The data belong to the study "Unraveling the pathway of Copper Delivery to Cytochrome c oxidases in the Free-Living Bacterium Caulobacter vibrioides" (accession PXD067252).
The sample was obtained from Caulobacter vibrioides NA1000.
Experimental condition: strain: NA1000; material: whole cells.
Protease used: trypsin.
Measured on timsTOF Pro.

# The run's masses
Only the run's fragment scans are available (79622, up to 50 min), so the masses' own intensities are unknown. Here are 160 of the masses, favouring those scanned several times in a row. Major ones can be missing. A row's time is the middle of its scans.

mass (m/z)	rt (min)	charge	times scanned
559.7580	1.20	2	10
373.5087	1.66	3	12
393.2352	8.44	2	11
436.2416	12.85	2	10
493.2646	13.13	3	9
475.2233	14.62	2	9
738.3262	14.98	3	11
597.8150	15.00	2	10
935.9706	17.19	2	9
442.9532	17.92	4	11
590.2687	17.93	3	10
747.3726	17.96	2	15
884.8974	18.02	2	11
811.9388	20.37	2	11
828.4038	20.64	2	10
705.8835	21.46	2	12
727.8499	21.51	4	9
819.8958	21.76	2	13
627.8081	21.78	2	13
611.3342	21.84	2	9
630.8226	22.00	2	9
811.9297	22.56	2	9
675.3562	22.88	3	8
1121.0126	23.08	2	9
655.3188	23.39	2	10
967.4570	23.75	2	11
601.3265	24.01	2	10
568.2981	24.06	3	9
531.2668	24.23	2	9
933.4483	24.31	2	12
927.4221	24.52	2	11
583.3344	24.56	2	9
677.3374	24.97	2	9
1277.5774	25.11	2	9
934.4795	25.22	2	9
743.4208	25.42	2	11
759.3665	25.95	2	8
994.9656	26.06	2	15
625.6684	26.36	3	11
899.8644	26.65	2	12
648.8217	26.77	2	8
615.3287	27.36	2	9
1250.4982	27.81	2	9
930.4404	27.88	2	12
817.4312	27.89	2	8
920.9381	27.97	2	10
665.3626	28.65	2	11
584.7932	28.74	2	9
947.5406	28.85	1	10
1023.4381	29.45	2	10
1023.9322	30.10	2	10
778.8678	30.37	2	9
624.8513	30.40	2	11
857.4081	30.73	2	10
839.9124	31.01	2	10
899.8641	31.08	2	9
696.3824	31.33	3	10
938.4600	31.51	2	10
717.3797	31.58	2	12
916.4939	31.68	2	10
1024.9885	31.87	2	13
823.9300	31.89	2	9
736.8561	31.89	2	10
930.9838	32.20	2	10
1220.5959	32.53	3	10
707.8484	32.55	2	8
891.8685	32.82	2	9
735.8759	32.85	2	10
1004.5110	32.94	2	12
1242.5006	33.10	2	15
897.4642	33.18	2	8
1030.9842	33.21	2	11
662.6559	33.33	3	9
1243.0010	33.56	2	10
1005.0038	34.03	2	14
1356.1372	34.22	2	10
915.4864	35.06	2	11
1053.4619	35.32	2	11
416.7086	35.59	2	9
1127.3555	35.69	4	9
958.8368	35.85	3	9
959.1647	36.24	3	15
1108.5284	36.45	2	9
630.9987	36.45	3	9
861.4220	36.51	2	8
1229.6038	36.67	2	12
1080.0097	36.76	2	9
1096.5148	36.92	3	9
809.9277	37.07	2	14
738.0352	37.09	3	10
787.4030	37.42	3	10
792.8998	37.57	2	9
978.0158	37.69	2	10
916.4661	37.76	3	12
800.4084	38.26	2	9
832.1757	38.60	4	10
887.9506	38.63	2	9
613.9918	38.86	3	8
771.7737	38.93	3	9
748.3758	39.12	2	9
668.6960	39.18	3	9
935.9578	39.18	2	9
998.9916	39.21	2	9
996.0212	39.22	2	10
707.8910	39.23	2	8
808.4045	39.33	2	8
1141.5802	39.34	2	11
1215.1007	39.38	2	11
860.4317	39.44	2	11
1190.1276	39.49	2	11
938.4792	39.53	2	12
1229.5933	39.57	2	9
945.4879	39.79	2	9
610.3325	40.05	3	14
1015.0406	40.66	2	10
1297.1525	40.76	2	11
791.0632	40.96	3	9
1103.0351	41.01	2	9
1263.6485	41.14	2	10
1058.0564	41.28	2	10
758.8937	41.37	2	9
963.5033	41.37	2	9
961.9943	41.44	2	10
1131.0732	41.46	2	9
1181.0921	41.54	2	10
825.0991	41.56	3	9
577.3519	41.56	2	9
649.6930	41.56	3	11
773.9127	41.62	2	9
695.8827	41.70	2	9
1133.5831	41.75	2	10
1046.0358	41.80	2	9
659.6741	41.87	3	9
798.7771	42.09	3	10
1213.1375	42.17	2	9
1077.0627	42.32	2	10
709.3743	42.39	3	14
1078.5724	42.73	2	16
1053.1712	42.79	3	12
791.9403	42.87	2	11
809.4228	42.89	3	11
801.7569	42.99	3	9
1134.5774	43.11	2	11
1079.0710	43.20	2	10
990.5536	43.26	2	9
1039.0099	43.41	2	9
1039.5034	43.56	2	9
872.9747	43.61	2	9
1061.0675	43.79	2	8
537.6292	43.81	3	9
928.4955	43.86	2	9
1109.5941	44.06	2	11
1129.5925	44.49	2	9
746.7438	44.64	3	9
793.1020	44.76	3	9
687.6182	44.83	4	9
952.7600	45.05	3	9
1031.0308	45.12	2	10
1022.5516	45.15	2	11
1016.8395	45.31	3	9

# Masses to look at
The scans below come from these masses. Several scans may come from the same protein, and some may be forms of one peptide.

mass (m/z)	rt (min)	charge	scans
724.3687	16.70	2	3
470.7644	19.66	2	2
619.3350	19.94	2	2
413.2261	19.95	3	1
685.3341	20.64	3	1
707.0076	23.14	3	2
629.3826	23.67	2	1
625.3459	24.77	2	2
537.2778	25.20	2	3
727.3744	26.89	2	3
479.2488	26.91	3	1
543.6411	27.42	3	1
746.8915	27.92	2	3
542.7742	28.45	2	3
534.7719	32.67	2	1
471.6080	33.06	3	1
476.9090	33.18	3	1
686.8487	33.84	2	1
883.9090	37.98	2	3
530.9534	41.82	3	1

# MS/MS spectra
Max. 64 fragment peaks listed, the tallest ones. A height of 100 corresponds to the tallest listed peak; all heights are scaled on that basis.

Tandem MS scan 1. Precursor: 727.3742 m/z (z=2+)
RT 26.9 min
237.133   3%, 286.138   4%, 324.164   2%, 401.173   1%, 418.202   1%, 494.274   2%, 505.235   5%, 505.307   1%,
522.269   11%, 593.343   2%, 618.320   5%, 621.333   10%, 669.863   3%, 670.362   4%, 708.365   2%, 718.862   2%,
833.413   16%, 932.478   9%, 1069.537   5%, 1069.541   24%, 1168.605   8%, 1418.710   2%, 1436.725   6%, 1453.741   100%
Proposed sequence: DGLVHVSQISNER
Assignment confidence: very high, 99%
Close rivals: none
What each peak is: precursor = 1453.74, y7 = 833.41, b5 = 522.27, b6 = 621.33, y8 = 932.48, y10 = 1168.61, y5 = 618.32, y9 = 1069.54, y4 = 505.24, b3 = 286.14, y12++ isotope = 670.36, y12++ = 669.86, internal HVS = 324.16, precursor-NH3++ = 718.86, a6 = 593.34, b7 = 708.37, a5 = 494.27, y3-NH3 = 401.17, y3 = 418.20

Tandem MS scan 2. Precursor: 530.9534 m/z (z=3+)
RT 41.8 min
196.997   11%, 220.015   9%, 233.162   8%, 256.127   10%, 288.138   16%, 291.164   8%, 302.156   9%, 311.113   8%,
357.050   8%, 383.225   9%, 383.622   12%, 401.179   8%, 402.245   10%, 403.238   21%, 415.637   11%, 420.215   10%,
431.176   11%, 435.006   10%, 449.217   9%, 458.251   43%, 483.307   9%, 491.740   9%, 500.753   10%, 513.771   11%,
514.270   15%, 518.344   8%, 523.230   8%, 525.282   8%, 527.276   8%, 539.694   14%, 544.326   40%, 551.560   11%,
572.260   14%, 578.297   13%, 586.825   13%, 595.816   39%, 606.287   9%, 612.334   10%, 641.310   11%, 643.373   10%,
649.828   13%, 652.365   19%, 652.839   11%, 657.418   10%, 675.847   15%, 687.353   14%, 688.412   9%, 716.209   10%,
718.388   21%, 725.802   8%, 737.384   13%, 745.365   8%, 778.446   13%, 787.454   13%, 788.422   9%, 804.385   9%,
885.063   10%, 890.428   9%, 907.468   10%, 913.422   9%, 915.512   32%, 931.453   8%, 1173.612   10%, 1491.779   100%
Proposed sequence: VGMIFQHFNLLSGK
Assignment confidence: high, 90%
Close rivals: none
What each peak is: y13 = 1491.78, y8++ = 458.25, y10++ = 595.82, y8 = 915.51, y11++ = 652.37, b3 = 288.14, y13-H2O++ = 737.38, y7 = 778.45, y10-H2O++ = 586.83, y9-NH3++ = 513.77, y10-NH3 = 1173.61, internal GMI = 302.16, y3 = 291.16, precursor-NH3+++ = 525.28

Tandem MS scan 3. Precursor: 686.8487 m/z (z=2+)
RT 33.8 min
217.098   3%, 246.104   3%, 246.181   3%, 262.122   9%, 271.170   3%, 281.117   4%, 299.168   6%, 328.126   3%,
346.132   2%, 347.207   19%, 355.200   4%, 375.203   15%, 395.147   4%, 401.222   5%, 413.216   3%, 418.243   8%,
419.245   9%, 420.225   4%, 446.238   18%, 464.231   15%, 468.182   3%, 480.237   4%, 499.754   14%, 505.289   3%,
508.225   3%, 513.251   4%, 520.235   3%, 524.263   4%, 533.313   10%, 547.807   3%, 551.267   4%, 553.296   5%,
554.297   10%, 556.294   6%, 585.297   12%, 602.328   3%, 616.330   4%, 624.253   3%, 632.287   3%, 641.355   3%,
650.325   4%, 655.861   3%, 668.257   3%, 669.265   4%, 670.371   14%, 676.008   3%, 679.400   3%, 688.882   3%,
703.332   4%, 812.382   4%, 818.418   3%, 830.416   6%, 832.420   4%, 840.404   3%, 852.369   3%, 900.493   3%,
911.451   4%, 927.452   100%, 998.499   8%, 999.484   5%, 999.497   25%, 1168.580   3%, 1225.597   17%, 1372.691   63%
Proposed sequence: FGGLAPC[Carbamidomethyl]HLC[Carbamidomethyl]LK
Assignment confidence: very high, 99%
Close rivals: none
What each peak is: y7 = 927.45, precursor = 1372.69, a4 = 347.21, b5 = 446.24, y11 = 1225.60, b4 = 375.20, y7++ = 464.23, y8++ = 499.75, y5 = 670.37, y4 = 533.31, b3 = 262.12, a5 = 418.24, y8 = 998.50, y6 = 830.42, y9++ = 556.29, internal HLC[Carbamidomethyl]L = 524.26, b7 = 703.33, y3 = 420.23, y10 = 1168.58

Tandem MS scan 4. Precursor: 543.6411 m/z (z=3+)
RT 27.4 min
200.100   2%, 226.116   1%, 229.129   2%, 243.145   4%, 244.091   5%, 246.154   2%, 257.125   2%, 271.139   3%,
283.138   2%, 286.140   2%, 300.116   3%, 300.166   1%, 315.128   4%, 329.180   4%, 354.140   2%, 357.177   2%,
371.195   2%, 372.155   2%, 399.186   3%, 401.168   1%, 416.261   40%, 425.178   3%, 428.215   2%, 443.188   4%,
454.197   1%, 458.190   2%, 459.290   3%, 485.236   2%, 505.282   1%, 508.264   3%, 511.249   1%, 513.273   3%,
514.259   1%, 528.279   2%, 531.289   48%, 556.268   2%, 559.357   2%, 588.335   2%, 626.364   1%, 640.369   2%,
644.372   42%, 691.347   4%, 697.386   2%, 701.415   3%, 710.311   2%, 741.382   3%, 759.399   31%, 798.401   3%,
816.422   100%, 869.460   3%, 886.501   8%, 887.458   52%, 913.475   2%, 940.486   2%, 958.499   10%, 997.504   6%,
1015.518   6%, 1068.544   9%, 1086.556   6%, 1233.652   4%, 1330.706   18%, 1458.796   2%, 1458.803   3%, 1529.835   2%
Proposed sequence: VAKPSDVLKEGQMVK
Assignment confidence: high, 90%
Close rivals: none
What each peak is: y12 = 1330.71, y11 = 1233.65, y6 = 691.35, y14 = 1529.84, b7 = 697.39, y13 = 1458.80, y4 = 505.28
Probable co-eluting peptide: AGAAGDLDGLAR, charge 2, m/z 543.78; its peaks: y2 = 246.15, b4 = 271.14, y4 = 416.26, b6 = 443.19, y5 = 531.29, y6 = 644.37, y7 = 759.40, y8 = 816.42, y9 = 887.46, y10 = 958.50, y11 = 1015.52

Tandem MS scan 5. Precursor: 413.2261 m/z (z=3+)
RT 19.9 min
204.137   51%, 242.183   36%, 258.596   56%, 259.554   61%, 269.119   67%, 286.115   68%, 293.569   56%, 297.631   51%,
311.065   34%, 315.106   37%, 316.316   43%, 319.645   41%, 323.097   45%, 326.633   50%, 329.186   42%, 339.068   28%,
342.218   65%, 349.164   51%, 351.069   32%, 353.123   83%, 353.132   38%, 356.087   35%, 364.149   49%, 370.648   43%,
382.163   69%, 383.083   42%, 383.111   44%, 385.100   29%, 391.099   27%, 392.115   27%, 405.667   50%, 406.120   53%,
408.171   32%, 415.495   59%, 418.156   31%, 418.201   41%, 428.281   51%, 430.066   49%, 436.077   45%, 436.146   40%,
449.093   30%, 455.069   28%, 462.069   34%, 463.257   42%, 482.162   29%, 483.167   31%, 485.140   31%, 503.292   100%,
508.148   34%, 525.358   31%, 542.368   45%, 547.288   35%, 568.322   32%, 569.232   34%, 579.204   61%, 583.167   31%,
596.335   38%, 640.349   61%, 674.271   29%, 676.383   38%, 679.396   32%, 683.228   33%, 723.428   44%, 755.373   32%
Proposed sequence: VDQAALHTAGVR
Assignment confidence: low, 60%
Close rivals: none
What each peak is: y5 = 503.29, y6 = 640.35

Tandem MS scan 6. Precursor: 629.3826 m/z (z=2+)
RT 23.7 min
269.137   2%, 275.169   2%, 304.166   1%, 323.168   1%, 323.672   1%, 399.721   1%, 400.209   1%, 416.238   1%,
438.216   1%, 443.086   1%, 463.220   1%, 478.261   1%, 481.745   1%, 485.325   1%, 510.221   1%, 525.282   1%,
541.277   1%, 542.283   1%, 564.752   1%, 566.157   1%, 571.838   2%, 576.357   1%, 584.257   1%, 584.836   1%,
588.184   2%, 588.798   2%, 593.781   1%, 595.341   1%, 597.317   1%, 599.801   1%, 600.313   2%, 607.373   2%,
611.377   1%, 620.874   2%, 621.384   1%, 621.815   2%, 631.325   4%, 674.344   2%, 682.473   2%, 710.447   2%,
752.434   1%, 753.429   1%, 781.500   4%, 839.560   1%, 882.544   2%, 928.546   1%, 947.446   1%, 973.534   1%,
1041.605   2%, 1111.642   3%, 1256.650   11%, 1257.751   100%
Proposed sequence: VIREIVATTGAK
Assignment confidence: high, 90%
Close rivals: none
What each peak is: precursor = 1257.75, b7 = 781.50, b11 = 1111.64, precursor-NH3++ = 620.87, y3 = 275.17, b6 = 710.45, b8 = 882.54, b5 = 611.38

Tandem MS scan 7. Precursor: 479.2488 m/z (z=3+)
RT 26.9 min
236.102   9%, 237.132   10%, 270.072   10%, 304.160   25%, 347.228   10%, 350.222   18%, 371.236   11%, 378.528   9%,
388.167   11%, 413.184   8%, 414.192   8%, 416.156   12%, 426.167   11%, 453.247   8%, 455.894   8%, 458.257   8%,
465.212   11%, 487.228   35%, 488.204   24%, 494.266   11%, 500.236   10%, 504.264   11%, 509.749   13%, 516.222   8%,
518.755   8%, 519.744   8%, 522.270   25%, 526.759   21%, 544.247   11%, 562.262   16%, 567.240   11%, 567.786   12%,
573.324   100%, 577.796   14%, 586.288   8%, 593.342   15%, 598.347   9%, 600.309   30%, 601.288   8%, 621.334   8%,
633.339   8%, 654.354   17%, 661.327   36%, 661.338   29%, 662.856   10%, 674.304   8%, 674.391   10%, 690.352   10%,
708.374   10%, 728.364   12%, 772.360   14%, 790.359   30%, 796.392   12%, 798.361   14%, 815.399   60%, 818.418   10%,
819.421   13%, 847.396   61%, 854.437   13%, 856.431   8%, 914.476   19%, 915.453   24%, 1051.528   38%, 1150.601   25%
Against scan 1, the neutral mass is about 18.01 Da lighter. Shared peaks include that scan's b5, b6 and b7. Moved by the same mass: scan 1's y4 to 487.23, y5 to 600.31, y7 to 815.40, y8 to 914.48, y9 to 1051.53.
Proposed sequence: DGLVHVSQIS[Dehydrated]NER
Assignment confidence: moderate, 80%
Close rivals: DGLVHVSQISNE[Dehydrated]R (very low, 5%)
The site of the modification is ambiguous.
What each peak is (top candidate): y7 = 815.40, y9 = 1051.53, y4 = 487.23, y5 = 600.31, b5 = 522.27, y10 = 1150.60, y2 = 304.16, y8 = 914.48, internal LVH = 350.22, a6 = 593.34, y7-NH3 = 798.36, y6 = 728.36, b5-H2O = 504.26, b8-H2O = 818.42, b7 = 708.37, b7-H2O = 690.35, b6 = 621.33

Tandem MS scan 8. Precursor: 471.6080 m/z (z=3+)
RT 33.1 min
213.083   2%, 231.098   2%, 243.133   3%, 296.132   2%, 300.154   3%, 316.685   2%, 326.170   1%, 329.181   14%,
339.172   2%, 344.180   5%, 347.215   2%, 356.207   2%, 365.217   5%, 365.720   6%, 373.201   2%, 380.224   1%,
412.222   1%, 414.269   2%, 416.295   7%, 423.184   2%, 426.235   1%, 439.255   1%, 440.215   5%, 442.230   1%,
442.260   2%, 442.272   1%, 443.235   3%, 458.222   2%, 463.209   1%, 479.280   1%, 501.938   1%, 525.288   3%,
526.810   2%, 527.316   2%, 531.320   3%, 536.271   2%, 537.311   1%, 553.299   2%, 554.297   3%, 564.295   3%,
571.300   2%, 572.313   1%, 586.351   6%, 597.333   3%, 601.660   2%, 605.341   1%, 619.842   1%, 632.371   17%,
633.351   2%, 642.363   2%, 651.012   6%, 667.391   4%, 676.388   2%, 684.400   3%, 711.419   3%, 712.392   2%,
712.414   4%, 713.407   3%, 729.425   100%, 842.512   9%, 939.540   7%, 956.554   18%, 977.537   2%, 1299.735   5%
Proposed sequence: IETINIPTDKIR
Assignment confidence: very high, 99%
Close rivals: none
What each peak is: y6 = 729.43, y8 = 956.55, y5 = 632.37, internal TIN = 329.18, y7 = 842.51, y8-NH3 = 939.54, y3 = 416.30, y6++ = 365.22, y11 = 1299.74, b3 = 344.18, y4 = 531.32, y6-H2O = 711.42, b10-H2O++ = 554.30, b6 = 684.40, b2 = 243.13, internal ETIN = 458.22, y9-NH3++ isotope = 527.32, y6-H2O++ = 356.21, b5-H2O = 553.30, y5++ = 316.69, y9-NH3++ = 526.81, y6-NH3 = 712.39, b5 = 571.30, internal ET = 231.10, b4-H2O = 439.26, b11++ = 619.84, internal PTDK = 442.23, b3-H2O = 326.17, internal NIPT = 426.24

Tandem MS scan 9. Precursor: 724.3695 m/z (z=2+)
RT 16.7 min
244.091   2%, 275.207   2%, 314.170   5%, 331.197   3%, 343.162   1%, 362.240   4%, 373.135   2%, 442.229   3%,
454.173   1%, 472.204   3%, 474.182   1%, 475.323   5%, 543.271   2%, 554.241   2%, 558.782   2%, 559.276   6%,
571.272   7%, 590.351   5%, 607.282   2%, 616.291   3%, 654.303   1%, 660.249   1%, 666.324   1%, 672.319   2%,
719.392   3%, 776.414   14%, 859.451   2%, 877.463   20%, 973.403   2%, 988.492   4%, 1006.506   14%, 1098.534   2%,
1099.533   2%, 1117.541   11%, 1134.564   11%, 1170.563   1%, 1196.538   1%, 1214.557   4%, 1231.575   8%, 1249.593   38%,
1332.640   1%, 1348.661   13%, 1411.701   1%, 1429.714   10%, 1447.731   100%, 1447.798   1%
Proposed sequence: VVDQETGEDLSKK
Assignment confidence: very high, 99%
Close rivals: none
What each peak is: precursor = 1447.73, y11 = 1249.59, y8 = 877.46, y7 = 776.41, y9 = 1006.51, y12 = 1348.66, y10-NH3 = 1117.54, y10 = 1134.56, y11-H2O = 1231.58, b5 = 571.27, y10-NH3++ = 559.28, y4 = 475.32, y5 = 590.35, b3 = 314.17, y3 = 362.24, y9-H2O = 988.49, b4 = 442.23, y11-H2O++ = 616.29, y6 = 719.39, internal VDQE = 472.20, internal DQE = 373.14, b5-NH3 = 554.24, b6 = 672.32, y2 = 275.21, b9 = 973.40, y10-H2O++ = 558.78, internal DQ = 244.09, y8-H2O = 859.45, internal VDQ = 343.16, b6-H2O = 654.30, internal DQET = 474.18, y12-NH3++ = 666.32

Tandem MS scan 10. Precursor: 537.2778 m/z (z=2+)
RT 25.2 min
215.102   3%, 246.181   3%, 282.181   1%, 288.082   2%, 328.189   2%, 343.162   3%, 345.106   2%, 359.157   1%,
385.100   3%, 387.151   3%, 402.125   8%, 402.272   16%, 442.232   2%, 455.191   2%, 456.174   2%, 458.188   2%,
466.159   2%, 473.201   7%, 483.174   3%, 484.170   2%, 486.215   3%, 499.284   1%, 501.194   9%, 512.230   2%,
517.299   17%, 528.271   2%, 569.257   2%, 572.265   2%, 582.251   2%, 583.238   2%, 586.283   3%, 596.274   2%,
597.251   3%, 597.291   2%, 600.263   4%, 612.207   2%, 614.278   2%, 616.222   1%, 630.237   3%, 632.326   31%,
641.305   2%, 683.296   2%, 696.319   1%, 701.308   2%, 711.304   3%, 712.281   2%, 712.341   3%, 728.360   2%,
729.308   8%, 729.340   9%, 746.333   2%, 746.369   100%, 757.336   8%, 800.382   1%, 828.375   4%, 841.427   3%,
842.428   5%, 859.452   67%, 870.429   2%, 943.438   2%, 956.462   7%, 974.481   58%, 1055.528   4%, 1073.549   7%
Proposed sequence: VDINDDGVVK
Assignment confidence: very high, 99%
Close rivals: none
What each peak is: y7 = 746.37, y8 = 859.45, y9 = 974.48, y6 = 632.33, y5 = 517.30, y4 = 402.27, y7-NH3 = 729.34, internal NDDG = 402.13, b7 = 729.31, y9-H2O = 956.46, precursor = 1073.55, y8-NH3 = 842.43, b8 = 828.38, y2 = 246.18, internal DDGV = 387.15, b2 = 215.10, internal DIN = 343.16, internal DIND = 458.19, b7-NH3 = 712.28, internal DDG = 288.08, b3 = 328.19, precursor-H2O++ = 528.27, a7 = 701.31, y7-H2O = 728.36, internal NDD = 345.11, b4 = 442.23, y5-H2O = 499.28, a8 = 800.38

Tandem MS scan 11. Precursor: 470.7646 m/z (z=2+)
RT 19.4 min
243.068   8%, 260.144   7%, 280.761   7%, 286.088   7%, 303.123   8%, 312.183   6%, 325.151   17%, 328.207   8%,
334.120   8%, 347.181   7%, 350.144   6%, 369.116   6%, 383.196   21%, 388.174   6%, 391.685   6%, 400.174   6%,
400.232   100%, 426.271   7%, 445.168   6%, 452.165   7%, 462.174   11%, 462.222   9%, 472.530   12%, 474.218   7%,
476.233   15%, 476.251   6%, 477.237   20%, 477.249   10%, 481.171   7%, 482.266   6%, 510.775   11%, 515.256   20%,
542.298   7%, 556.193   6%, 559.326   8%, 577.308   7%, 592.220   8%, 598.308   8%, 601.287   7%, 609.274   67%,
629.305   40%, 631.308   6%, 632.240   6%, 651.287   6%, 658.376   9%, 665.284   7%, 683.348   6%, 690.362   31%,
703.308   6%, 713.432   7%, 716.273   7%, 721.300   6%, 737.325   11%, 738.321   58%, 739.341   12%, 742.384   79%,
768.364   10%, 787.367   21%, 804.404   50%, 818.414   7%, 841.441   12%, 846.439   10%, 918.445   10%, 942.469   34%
Proposed sequence: VVLNDPQR
Assignment confidence: very high, 99%
Close rivals: none
What each peak is: y3 = 400.23, y6 = 742.38, y5 = 629.31, y4 = 515.26, y7 = 841.44, b4 = 426.27

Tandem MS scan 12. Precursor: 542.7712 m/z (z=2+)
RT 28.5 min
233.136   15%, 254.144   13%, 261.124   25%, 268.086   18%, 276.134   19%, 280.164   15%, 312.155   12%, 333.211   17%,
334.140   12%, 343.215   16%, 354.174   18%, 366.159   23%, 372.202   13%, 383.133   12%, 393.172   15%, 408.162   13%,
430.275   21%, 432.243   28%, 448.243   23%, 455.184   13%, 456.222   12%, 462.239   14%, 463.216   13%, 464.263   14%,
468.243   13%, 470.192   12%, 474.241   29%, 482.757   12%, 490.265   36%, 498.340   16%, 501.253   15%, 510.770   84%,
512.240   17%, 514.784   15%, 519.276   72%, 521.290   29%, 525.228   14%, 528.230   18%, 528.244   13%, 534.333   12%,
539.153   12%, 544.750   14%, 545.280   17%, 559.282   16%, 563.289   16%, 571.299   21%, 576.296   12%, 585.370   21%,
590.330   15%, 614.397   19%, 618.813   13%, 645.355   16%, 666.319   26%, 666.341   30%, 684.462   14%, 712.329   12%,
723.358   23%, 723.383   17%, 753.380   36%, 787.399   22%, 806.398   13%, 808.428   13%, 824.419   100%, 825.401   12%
Proposed sequence: M[Oxidation]ITFQDVSK
Assignment confidence: very high, 99%
Close rivals: none
What each peak is: y7 = 824.42, precursor-CH4SO++ = 510.77, b2 = 261.12, y4 = 448.24, y6 = 723.36, b7-CH4SO = 787.40, y3 = 333.21, y5-NH3 = 559.28, a2 = 233.14, y7-H2O = 806.40, y5 = 576.30

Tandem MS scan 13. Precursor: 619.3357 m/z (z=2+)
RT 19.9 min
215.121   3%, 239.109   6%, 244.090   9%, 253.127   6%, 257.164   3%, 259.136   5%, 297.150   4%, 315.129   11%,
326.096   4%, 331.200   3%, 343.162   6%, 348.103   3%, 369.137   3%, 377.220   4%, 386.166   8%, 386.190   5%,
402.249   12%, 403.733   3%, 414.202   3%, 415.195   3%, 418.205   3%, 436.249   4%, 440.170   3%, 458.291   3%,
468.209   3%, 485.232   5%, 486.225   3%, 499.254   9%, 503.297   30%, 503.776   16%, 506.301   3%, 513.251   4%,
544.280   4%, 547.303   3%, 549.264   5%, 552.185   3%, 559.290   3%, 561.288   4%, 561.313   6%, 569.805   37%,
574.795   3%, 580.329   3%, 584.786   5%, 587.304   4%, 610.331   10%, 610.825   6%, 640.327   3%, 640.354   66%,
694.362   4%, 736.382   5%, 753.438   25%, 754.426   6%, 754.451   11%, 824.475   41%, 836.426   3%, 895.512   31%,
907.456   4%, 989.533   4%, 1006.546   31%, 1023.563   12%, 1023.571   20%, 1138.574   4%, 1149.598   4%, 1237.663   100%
Proposed sequence: VDQAALHTAGVR
Assignment confidence: very high, 99%
Close rivals: none
What each peak is: precursor = 1237.66, y6 = 640.35, y8 = 824.48, y11++ = 569.81, y10-NH3 = 1006.55, y9 = 895.51, y5 = 503.30, y7 = 753.44, y10 = 1023.57, y10-NH3++ = 503.78, y4 = 402.25, internal DQA = 315.13, precursor-H2O++ = 610.33, internal DQAA = 386.17, b3 = 343.16, precursor-NH3++ = 610.83, b5 = 485.23, y7++ = 377.22, b9 = 907.46, y11 = 1138.57, y11-NH3++ = 561.29, b4 = 414.20, b8 = 836.43, y2-NH3 = 257.16, b5-NH3 = 468.21, y8-H2O++ = 403.73

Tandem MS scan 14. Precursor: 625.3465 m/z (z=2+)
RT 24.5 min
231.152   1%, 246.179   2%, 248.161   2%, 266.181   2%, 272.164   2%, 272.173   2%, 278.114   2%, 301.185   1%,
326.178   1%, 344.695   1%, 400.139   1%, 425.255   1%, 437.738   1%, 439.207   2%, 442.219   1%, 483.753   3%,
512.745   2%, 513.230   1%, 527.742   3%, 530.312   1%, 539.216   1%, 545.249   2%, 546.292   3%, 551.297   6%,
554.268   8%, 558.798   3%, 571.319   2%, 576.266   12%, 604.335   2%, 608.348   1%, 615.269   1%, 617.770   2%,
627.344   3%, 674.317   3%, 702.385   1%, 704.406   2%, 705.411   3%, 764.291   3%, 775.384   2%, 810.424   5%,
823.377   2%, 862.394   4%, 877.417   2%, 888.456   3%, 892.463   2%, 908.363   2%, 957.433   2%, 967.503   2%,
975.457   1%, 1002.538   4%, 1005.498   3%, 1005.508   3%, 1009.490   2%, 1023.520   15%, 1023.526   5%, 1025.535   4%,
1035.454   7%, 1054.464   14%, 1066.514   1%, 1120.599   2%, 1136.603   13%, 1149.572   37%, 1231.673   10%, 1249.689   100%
Proposed sequence: LLGFDDRGKTK
Assignment confidence: high, 90%
Close rivals: none
What each peak is: precursor = 1249.69, y9 = 1023.52, y10 = 1136.60, b9 = 1002.54, y9-H2O = 1005.51, b5 = 546.29, y8++ = 483.75, y2 = 248.16, y6 = 704.41

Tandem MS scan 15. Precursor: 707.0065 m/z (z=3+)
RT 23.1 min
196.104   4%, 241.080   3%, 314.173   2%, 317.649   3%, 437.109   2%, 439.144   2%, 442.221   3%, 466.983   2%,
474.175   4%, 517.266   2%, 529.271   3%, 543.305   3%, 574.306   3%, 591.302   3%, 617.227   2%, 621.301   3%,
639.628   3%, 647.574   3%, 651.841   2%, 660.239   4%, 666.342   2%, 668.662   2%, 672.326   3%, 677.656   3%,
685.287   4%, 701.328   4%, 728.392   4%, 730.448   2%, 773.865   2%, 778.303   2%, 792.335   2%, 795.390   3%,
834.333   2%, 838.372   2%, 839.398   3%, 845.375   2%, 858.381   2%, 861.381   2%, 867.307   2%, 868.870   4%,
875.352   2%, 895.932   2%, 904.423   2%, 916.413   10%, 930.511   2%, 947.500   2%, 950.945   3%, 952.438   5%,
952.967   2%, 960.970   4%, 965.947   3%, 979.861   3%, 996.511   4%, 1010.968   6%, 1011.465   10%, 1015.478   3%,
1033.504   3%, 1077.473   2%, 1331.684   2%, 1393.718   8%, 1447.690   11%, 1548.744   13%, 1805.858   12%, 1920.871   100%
Relative to scan 9, the neutral mass is about 671.27 Da heavier. The peaks in common include scan 9's b3 and b6. Shifted by that mass: that scan's y3 to 1033.50 (y10 here), y7 to 1447.69 (y14 here), y8 to 1548.74 (y15 here), y10 to 1805.86 (y17 here), y11 to 1920.87 (y18 here).
Proposed sequence: VVDQETGEDLSKKEAAAEEA
Assignment confidence: high, 90%
Close rivals: none
What each peak is: y18 = 1920.87, y15 = 1548.74, y17 = 1805.86, y14 = 1447.69, y18-NH3++ = 952.44, precursor-NH3+++ = 701.33, b19++ = 1015.48, b6 = 672.33, y16++ = 839.40, b18++ = 950.95, y10 = 1033.50, y10++ = 517.27, b8 = 858.38, b3 = 314.17

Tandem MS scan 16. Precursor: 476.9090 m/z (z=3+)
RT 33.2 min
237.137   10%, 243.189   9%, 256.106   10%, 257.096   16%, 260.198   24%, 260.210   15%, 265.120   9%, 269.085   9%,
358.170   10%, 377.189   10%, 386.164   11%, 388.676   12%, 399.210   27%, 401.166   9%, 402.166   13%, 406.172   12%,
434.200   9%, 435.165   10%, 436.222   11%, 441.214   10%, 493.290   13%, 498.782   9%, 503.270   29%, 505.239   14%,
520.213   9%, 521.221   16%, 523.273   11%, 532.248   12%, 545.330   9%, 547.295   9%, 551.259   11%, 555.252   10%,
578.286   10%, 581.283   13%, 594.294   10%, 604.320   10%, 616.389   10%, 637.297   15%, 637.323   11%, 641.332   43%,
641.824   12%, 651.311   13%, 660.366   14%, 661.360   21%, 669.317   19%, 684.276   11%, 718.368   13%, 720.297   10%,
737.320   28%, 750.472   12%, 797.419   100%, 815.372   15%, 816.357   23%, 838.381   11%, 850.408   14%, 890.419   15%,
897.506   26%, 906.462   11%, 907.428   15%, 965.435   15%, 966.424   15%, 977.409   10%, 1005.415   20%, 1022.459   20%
Proposed sequence: FGDNVVHDGLDLK
Assignment confidence: high, 90%
Close rivals: none
What each peak is: y7 = 797.42, y12++ = 641.33, y7++ = 399.21, y2 = 260.20, y6 = 660.37, y5 = 545.33, internal DGLD = 401.17

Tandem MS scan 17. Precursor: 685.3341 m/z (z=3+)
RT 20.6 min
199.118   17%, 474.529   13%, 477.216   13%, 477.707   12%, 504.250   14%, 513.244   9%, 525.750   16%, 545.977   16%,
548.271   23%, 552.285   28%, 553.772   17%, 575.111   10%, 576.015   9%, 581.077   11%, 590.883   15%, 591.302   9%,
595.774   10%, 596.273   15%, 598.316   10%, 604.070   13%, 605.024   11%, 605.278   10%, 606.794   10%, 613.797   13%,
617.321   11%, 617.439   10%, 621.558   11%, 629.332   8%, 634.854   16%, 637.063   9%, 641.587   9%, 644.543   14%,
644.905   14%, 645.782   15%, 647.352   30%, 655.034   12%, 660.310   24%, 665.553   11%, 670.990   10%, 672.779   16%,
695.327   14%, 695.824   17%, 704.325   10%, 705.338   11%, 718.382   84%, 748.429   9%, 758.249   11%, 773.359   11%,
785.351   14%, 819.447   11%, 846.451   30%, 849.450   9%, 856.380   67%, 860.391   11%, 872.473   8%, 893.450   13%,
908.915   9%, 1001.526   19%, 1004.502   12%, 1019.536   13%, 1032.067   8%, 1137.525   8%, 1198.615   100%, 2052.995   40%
Proposed sequence: TPGREDEAPPSAQAVTTGGGR
Assignment confidence: high, 90%
Close rivals: none
What each peak is: y13 = 1198.62, y8 = 718.38, b8 = 856.38, y9 = 846.45, y7 = 647.35, b13-NH3++ = 660.31, y6 = 548.27, b14-NH3++ = 695.82, b10++ = 525.75, b12-NH3++ = 596.27, b7 = 785.35, b14-H2O++ = 695.33, b9++ = 477.22, y11 = 1004.50, b12-H2O++ = 595.77, b14++ = 704.33, y13-NH3++ = 591.30, y7-H2O = 629.33, b11 = 1137.53

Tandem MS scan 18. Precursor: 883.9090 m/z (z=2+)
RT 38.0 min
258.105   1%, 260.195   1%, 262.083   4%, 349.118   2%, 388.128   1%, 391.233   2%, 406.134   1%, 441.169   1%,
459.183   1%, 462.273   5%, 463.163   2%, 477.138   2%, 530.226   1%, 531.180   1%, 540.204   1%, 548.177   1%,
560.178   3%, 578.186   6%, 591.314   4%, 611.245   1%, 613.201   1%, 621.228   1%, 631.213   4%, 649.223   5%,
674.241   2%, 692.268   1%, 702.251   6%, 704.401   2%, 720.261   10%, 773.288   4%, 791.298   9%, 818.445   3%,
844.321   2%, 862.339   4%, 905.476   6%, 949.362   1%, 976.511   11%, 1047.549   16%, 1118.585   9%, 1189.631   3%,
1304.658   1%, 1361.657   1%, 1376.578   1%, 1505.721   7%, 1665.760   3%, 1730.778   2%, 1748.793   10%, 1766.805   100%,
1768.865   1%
Proposed sequence: TC[Carbamidomethyl]SGGDAAAASNLEAMLK
Assignment confidence: very high, 99%
Close rivals: none
What each peak is: precursor = 1766.81, y10 = 1047.55, y9 = 976.51, b8 = 720.26, b9 = 791.30, y11 = 1118.59, y16 = 1505.72, b8-H2O = 702.25, b6 = 578.19, y8 = 905.48, b7 = 649.22, y4 = 462.27, b2 = 262.08, b10 = 862.34, b9-H2O = 773.29, b7-H2O = 631.21, y5 = 591.31, y12 = 1189.63, y17 = 1665.76, b6-H2O = 560.18, y7 = 818.45, b5 = 463.16, y6 = 704.40, b10-H2O = 844.32, b3 = 349.12, y3 = 391.23, a8 = 692.27, y13 = 1304.66, a7 = 621.23, b15 = 1376.58, y2 = 260.20, b4-H2O = 388.13, b4 = 406.13, y14 = 1361.66, b11 = 949.36

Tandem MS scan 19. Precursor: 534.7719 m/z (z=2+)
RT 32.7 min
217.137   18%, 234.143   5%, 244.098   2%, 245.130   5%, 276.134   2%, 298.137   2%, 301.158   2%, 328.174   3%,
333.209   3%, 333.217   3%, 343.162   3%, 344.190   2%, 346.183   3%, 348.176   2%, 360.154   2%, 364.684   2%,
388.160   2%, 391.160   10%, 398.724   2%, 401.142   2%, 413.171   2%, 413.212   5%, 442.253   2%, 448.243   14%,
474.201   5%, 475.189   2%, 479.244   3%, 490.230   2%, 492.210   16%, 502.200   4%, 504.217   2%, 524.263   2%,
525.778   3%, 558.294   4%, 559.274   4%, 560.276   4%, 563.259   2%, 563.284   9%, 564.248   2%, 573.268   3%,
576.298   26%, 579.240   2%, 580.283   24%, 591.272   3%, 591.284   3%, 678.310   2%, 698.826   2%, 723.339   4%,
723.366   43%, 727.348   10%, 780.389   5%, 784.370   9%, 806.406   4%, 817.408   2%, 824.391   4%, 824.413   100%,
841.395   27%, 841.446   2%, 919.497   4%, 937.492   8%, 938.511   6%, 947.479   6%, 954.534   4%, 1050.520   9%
Relative to scan 12, the neutral mass is about 16.00 Da lighter. The peaks in common include that scan's y3, y4, y5, y6 and y7. Shifted by that mass: scan 12's b2 to 245.13.
Proposed sequence: MITFQDVSK
Assignment confidence: very high, 99%
Close rivals: none
What each peak is: y7 = 824.41, y6 = 723.37, y5 = 576.30, a2 = 217.14, internal TFQD = 492.21, y4 = 448.24, internal FQD = 391.16, y8 = 937.49, y2 = 234.14, b2 = 245.13, y5-H2O = 558.29, y8-H2O = 919.50, y5-NH3 = 559.27, y7-H2O = 806.41, internal QDV = 343.16, y3 = 333.22, b3 = 346.18, b3-H2O = 328.17, precursor-H2O++ = 525.78, internal FQ = 276.13, internal FQDV = 490.23

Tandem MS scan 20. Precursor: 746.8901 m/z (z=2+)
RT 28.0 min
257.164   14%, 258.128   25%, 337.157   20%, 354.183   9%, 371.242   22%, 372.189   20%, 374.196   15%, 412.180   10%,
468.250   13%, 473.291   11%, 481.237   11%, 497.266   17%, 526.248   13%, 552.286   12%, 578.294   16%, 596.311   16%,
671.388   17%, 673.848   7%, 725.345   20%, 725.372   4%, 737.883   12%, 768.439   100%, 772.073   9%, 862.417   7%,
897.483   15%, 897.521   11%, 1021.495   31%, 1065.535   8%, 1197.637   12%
Proposed sequence: AGPADALEPQATPVR
Assignment confidence: low, 55%
Close rivals: AGPAGELEPQATPVR (very low, 35%)
Different peptides fit this precursor.
What each peak is (top candidate): y7 = 768.44, b11 = 1021.50, y3 = 371.24, b8 = 725.35, y9-NH3++ = 497.27, y6 = 671.39, b7 = 596.31, b7-H2O = 578.29, y8 = 897.48, y2-NH3 = 257.16, internal LEPQ = 468.25, precursor-H2O++ = 737.88, b5 = 412.18, y13-H2O++ = 673.85

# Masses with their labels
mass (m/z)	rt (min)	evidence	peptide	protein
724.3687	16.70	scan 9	VVDQETGEDLSKK	pnp
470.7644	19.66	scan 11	VVLNDPQR	PTS system, N-acetylglucosamine-specific IIBC component (A0A0H3C5G3)
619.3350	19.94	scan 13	VDQAALHTAGVR	PTS system, N-acetylglucosamine-specific IIBC component (A0A0H3C5G3)
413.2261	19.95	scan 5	VDQAALHTAGVR (uncertain)	PTS system, N-acetylglucosamine-specific IIBC component (A0A0H3C5G3), if the peptide is right
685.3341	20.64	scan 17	TPGREDEAPPSAQAVTTGGGR	PTS system, N-acetylglucosamine-specific IIBC component (A0A0H3C5G3)
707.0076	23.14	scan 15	VVDQETGEDLSKKEAAAEEA	pnp
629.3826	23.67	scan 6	VIREIVATTGAK	pnp
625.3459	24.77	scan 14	LLGFDDRGKTK	pnp
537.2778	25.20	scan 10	VDINDDGVVK	pnp
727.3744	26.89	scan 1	DGLVHVSQISNER	pnp
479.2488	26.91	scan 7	DGLVHVSQIS[Dehydrated]NER (site uncertain)	pnp
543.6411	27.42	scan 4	VAKPSDVLKEGQMVK	pnp
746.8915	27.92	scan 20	AGPADALEPQATPVR (uncertain)	a variant or close relative of Disulfide bond formation protein B (A0A0H3CBN9), if the peptide is right
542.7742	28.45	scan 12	M[Oxidation]ITFQDVSK	metN
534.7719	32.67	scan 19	MITFQDVSK	metN
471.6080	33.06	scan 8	IETINIPTDKIR	pnp
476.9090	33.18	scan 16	FGDNVVHDGLDLK	ABC transporter ATP-binding protein (A0A0H3C8Z9)
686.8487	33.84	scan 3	FGGLAPC[Carbamidomethyl]HLC[Carbamidomethyl]LK	Disulfide bond formation protein B (A0A0H3CBN9)
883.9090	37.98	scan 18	TC[Carbamidomethyl]SGGDAAAASNLEAMLK	Disulfide bond formation protein B (A0A0H3CBN9)
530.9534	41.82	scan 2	VGMIFQHFNLLSGK	metN

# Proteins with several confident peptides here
- Scans 1, 4, 6, 7, 8, 9, 10, 14 and 15: 8 peptides of Polyribonucleotide nucleotidyltransferase (pnp, B8GWZ0). These scans cover residues 557-568, 577-598, 648-675, 678-688 and 693-712 of its 712 residues.
- Scans 2, 12 and 19: 2 peptides of Methionine import ATP-binding protein MetN (metN, Q9A502). These scans cover residues 1-9 and 82-95 of its 332 residues.
- Scans 3 and 18: 2 peptides of Disulfide bond formation protein B (CCNA_02279, A0A0H3CBN9). These scans cover residues 70-81 and 143-160 of its 209 residues. Scan 20 may belong here too.
- Scans 11, 13 and 17: 3 peptides of PTS system, N-acetylglucosamine-specific IIBC component (CCNA_00458, A0A0H3C5G3). These scans cover residues 399-419 and 536-555 of its 584 residues. Scan 5 may belong here too.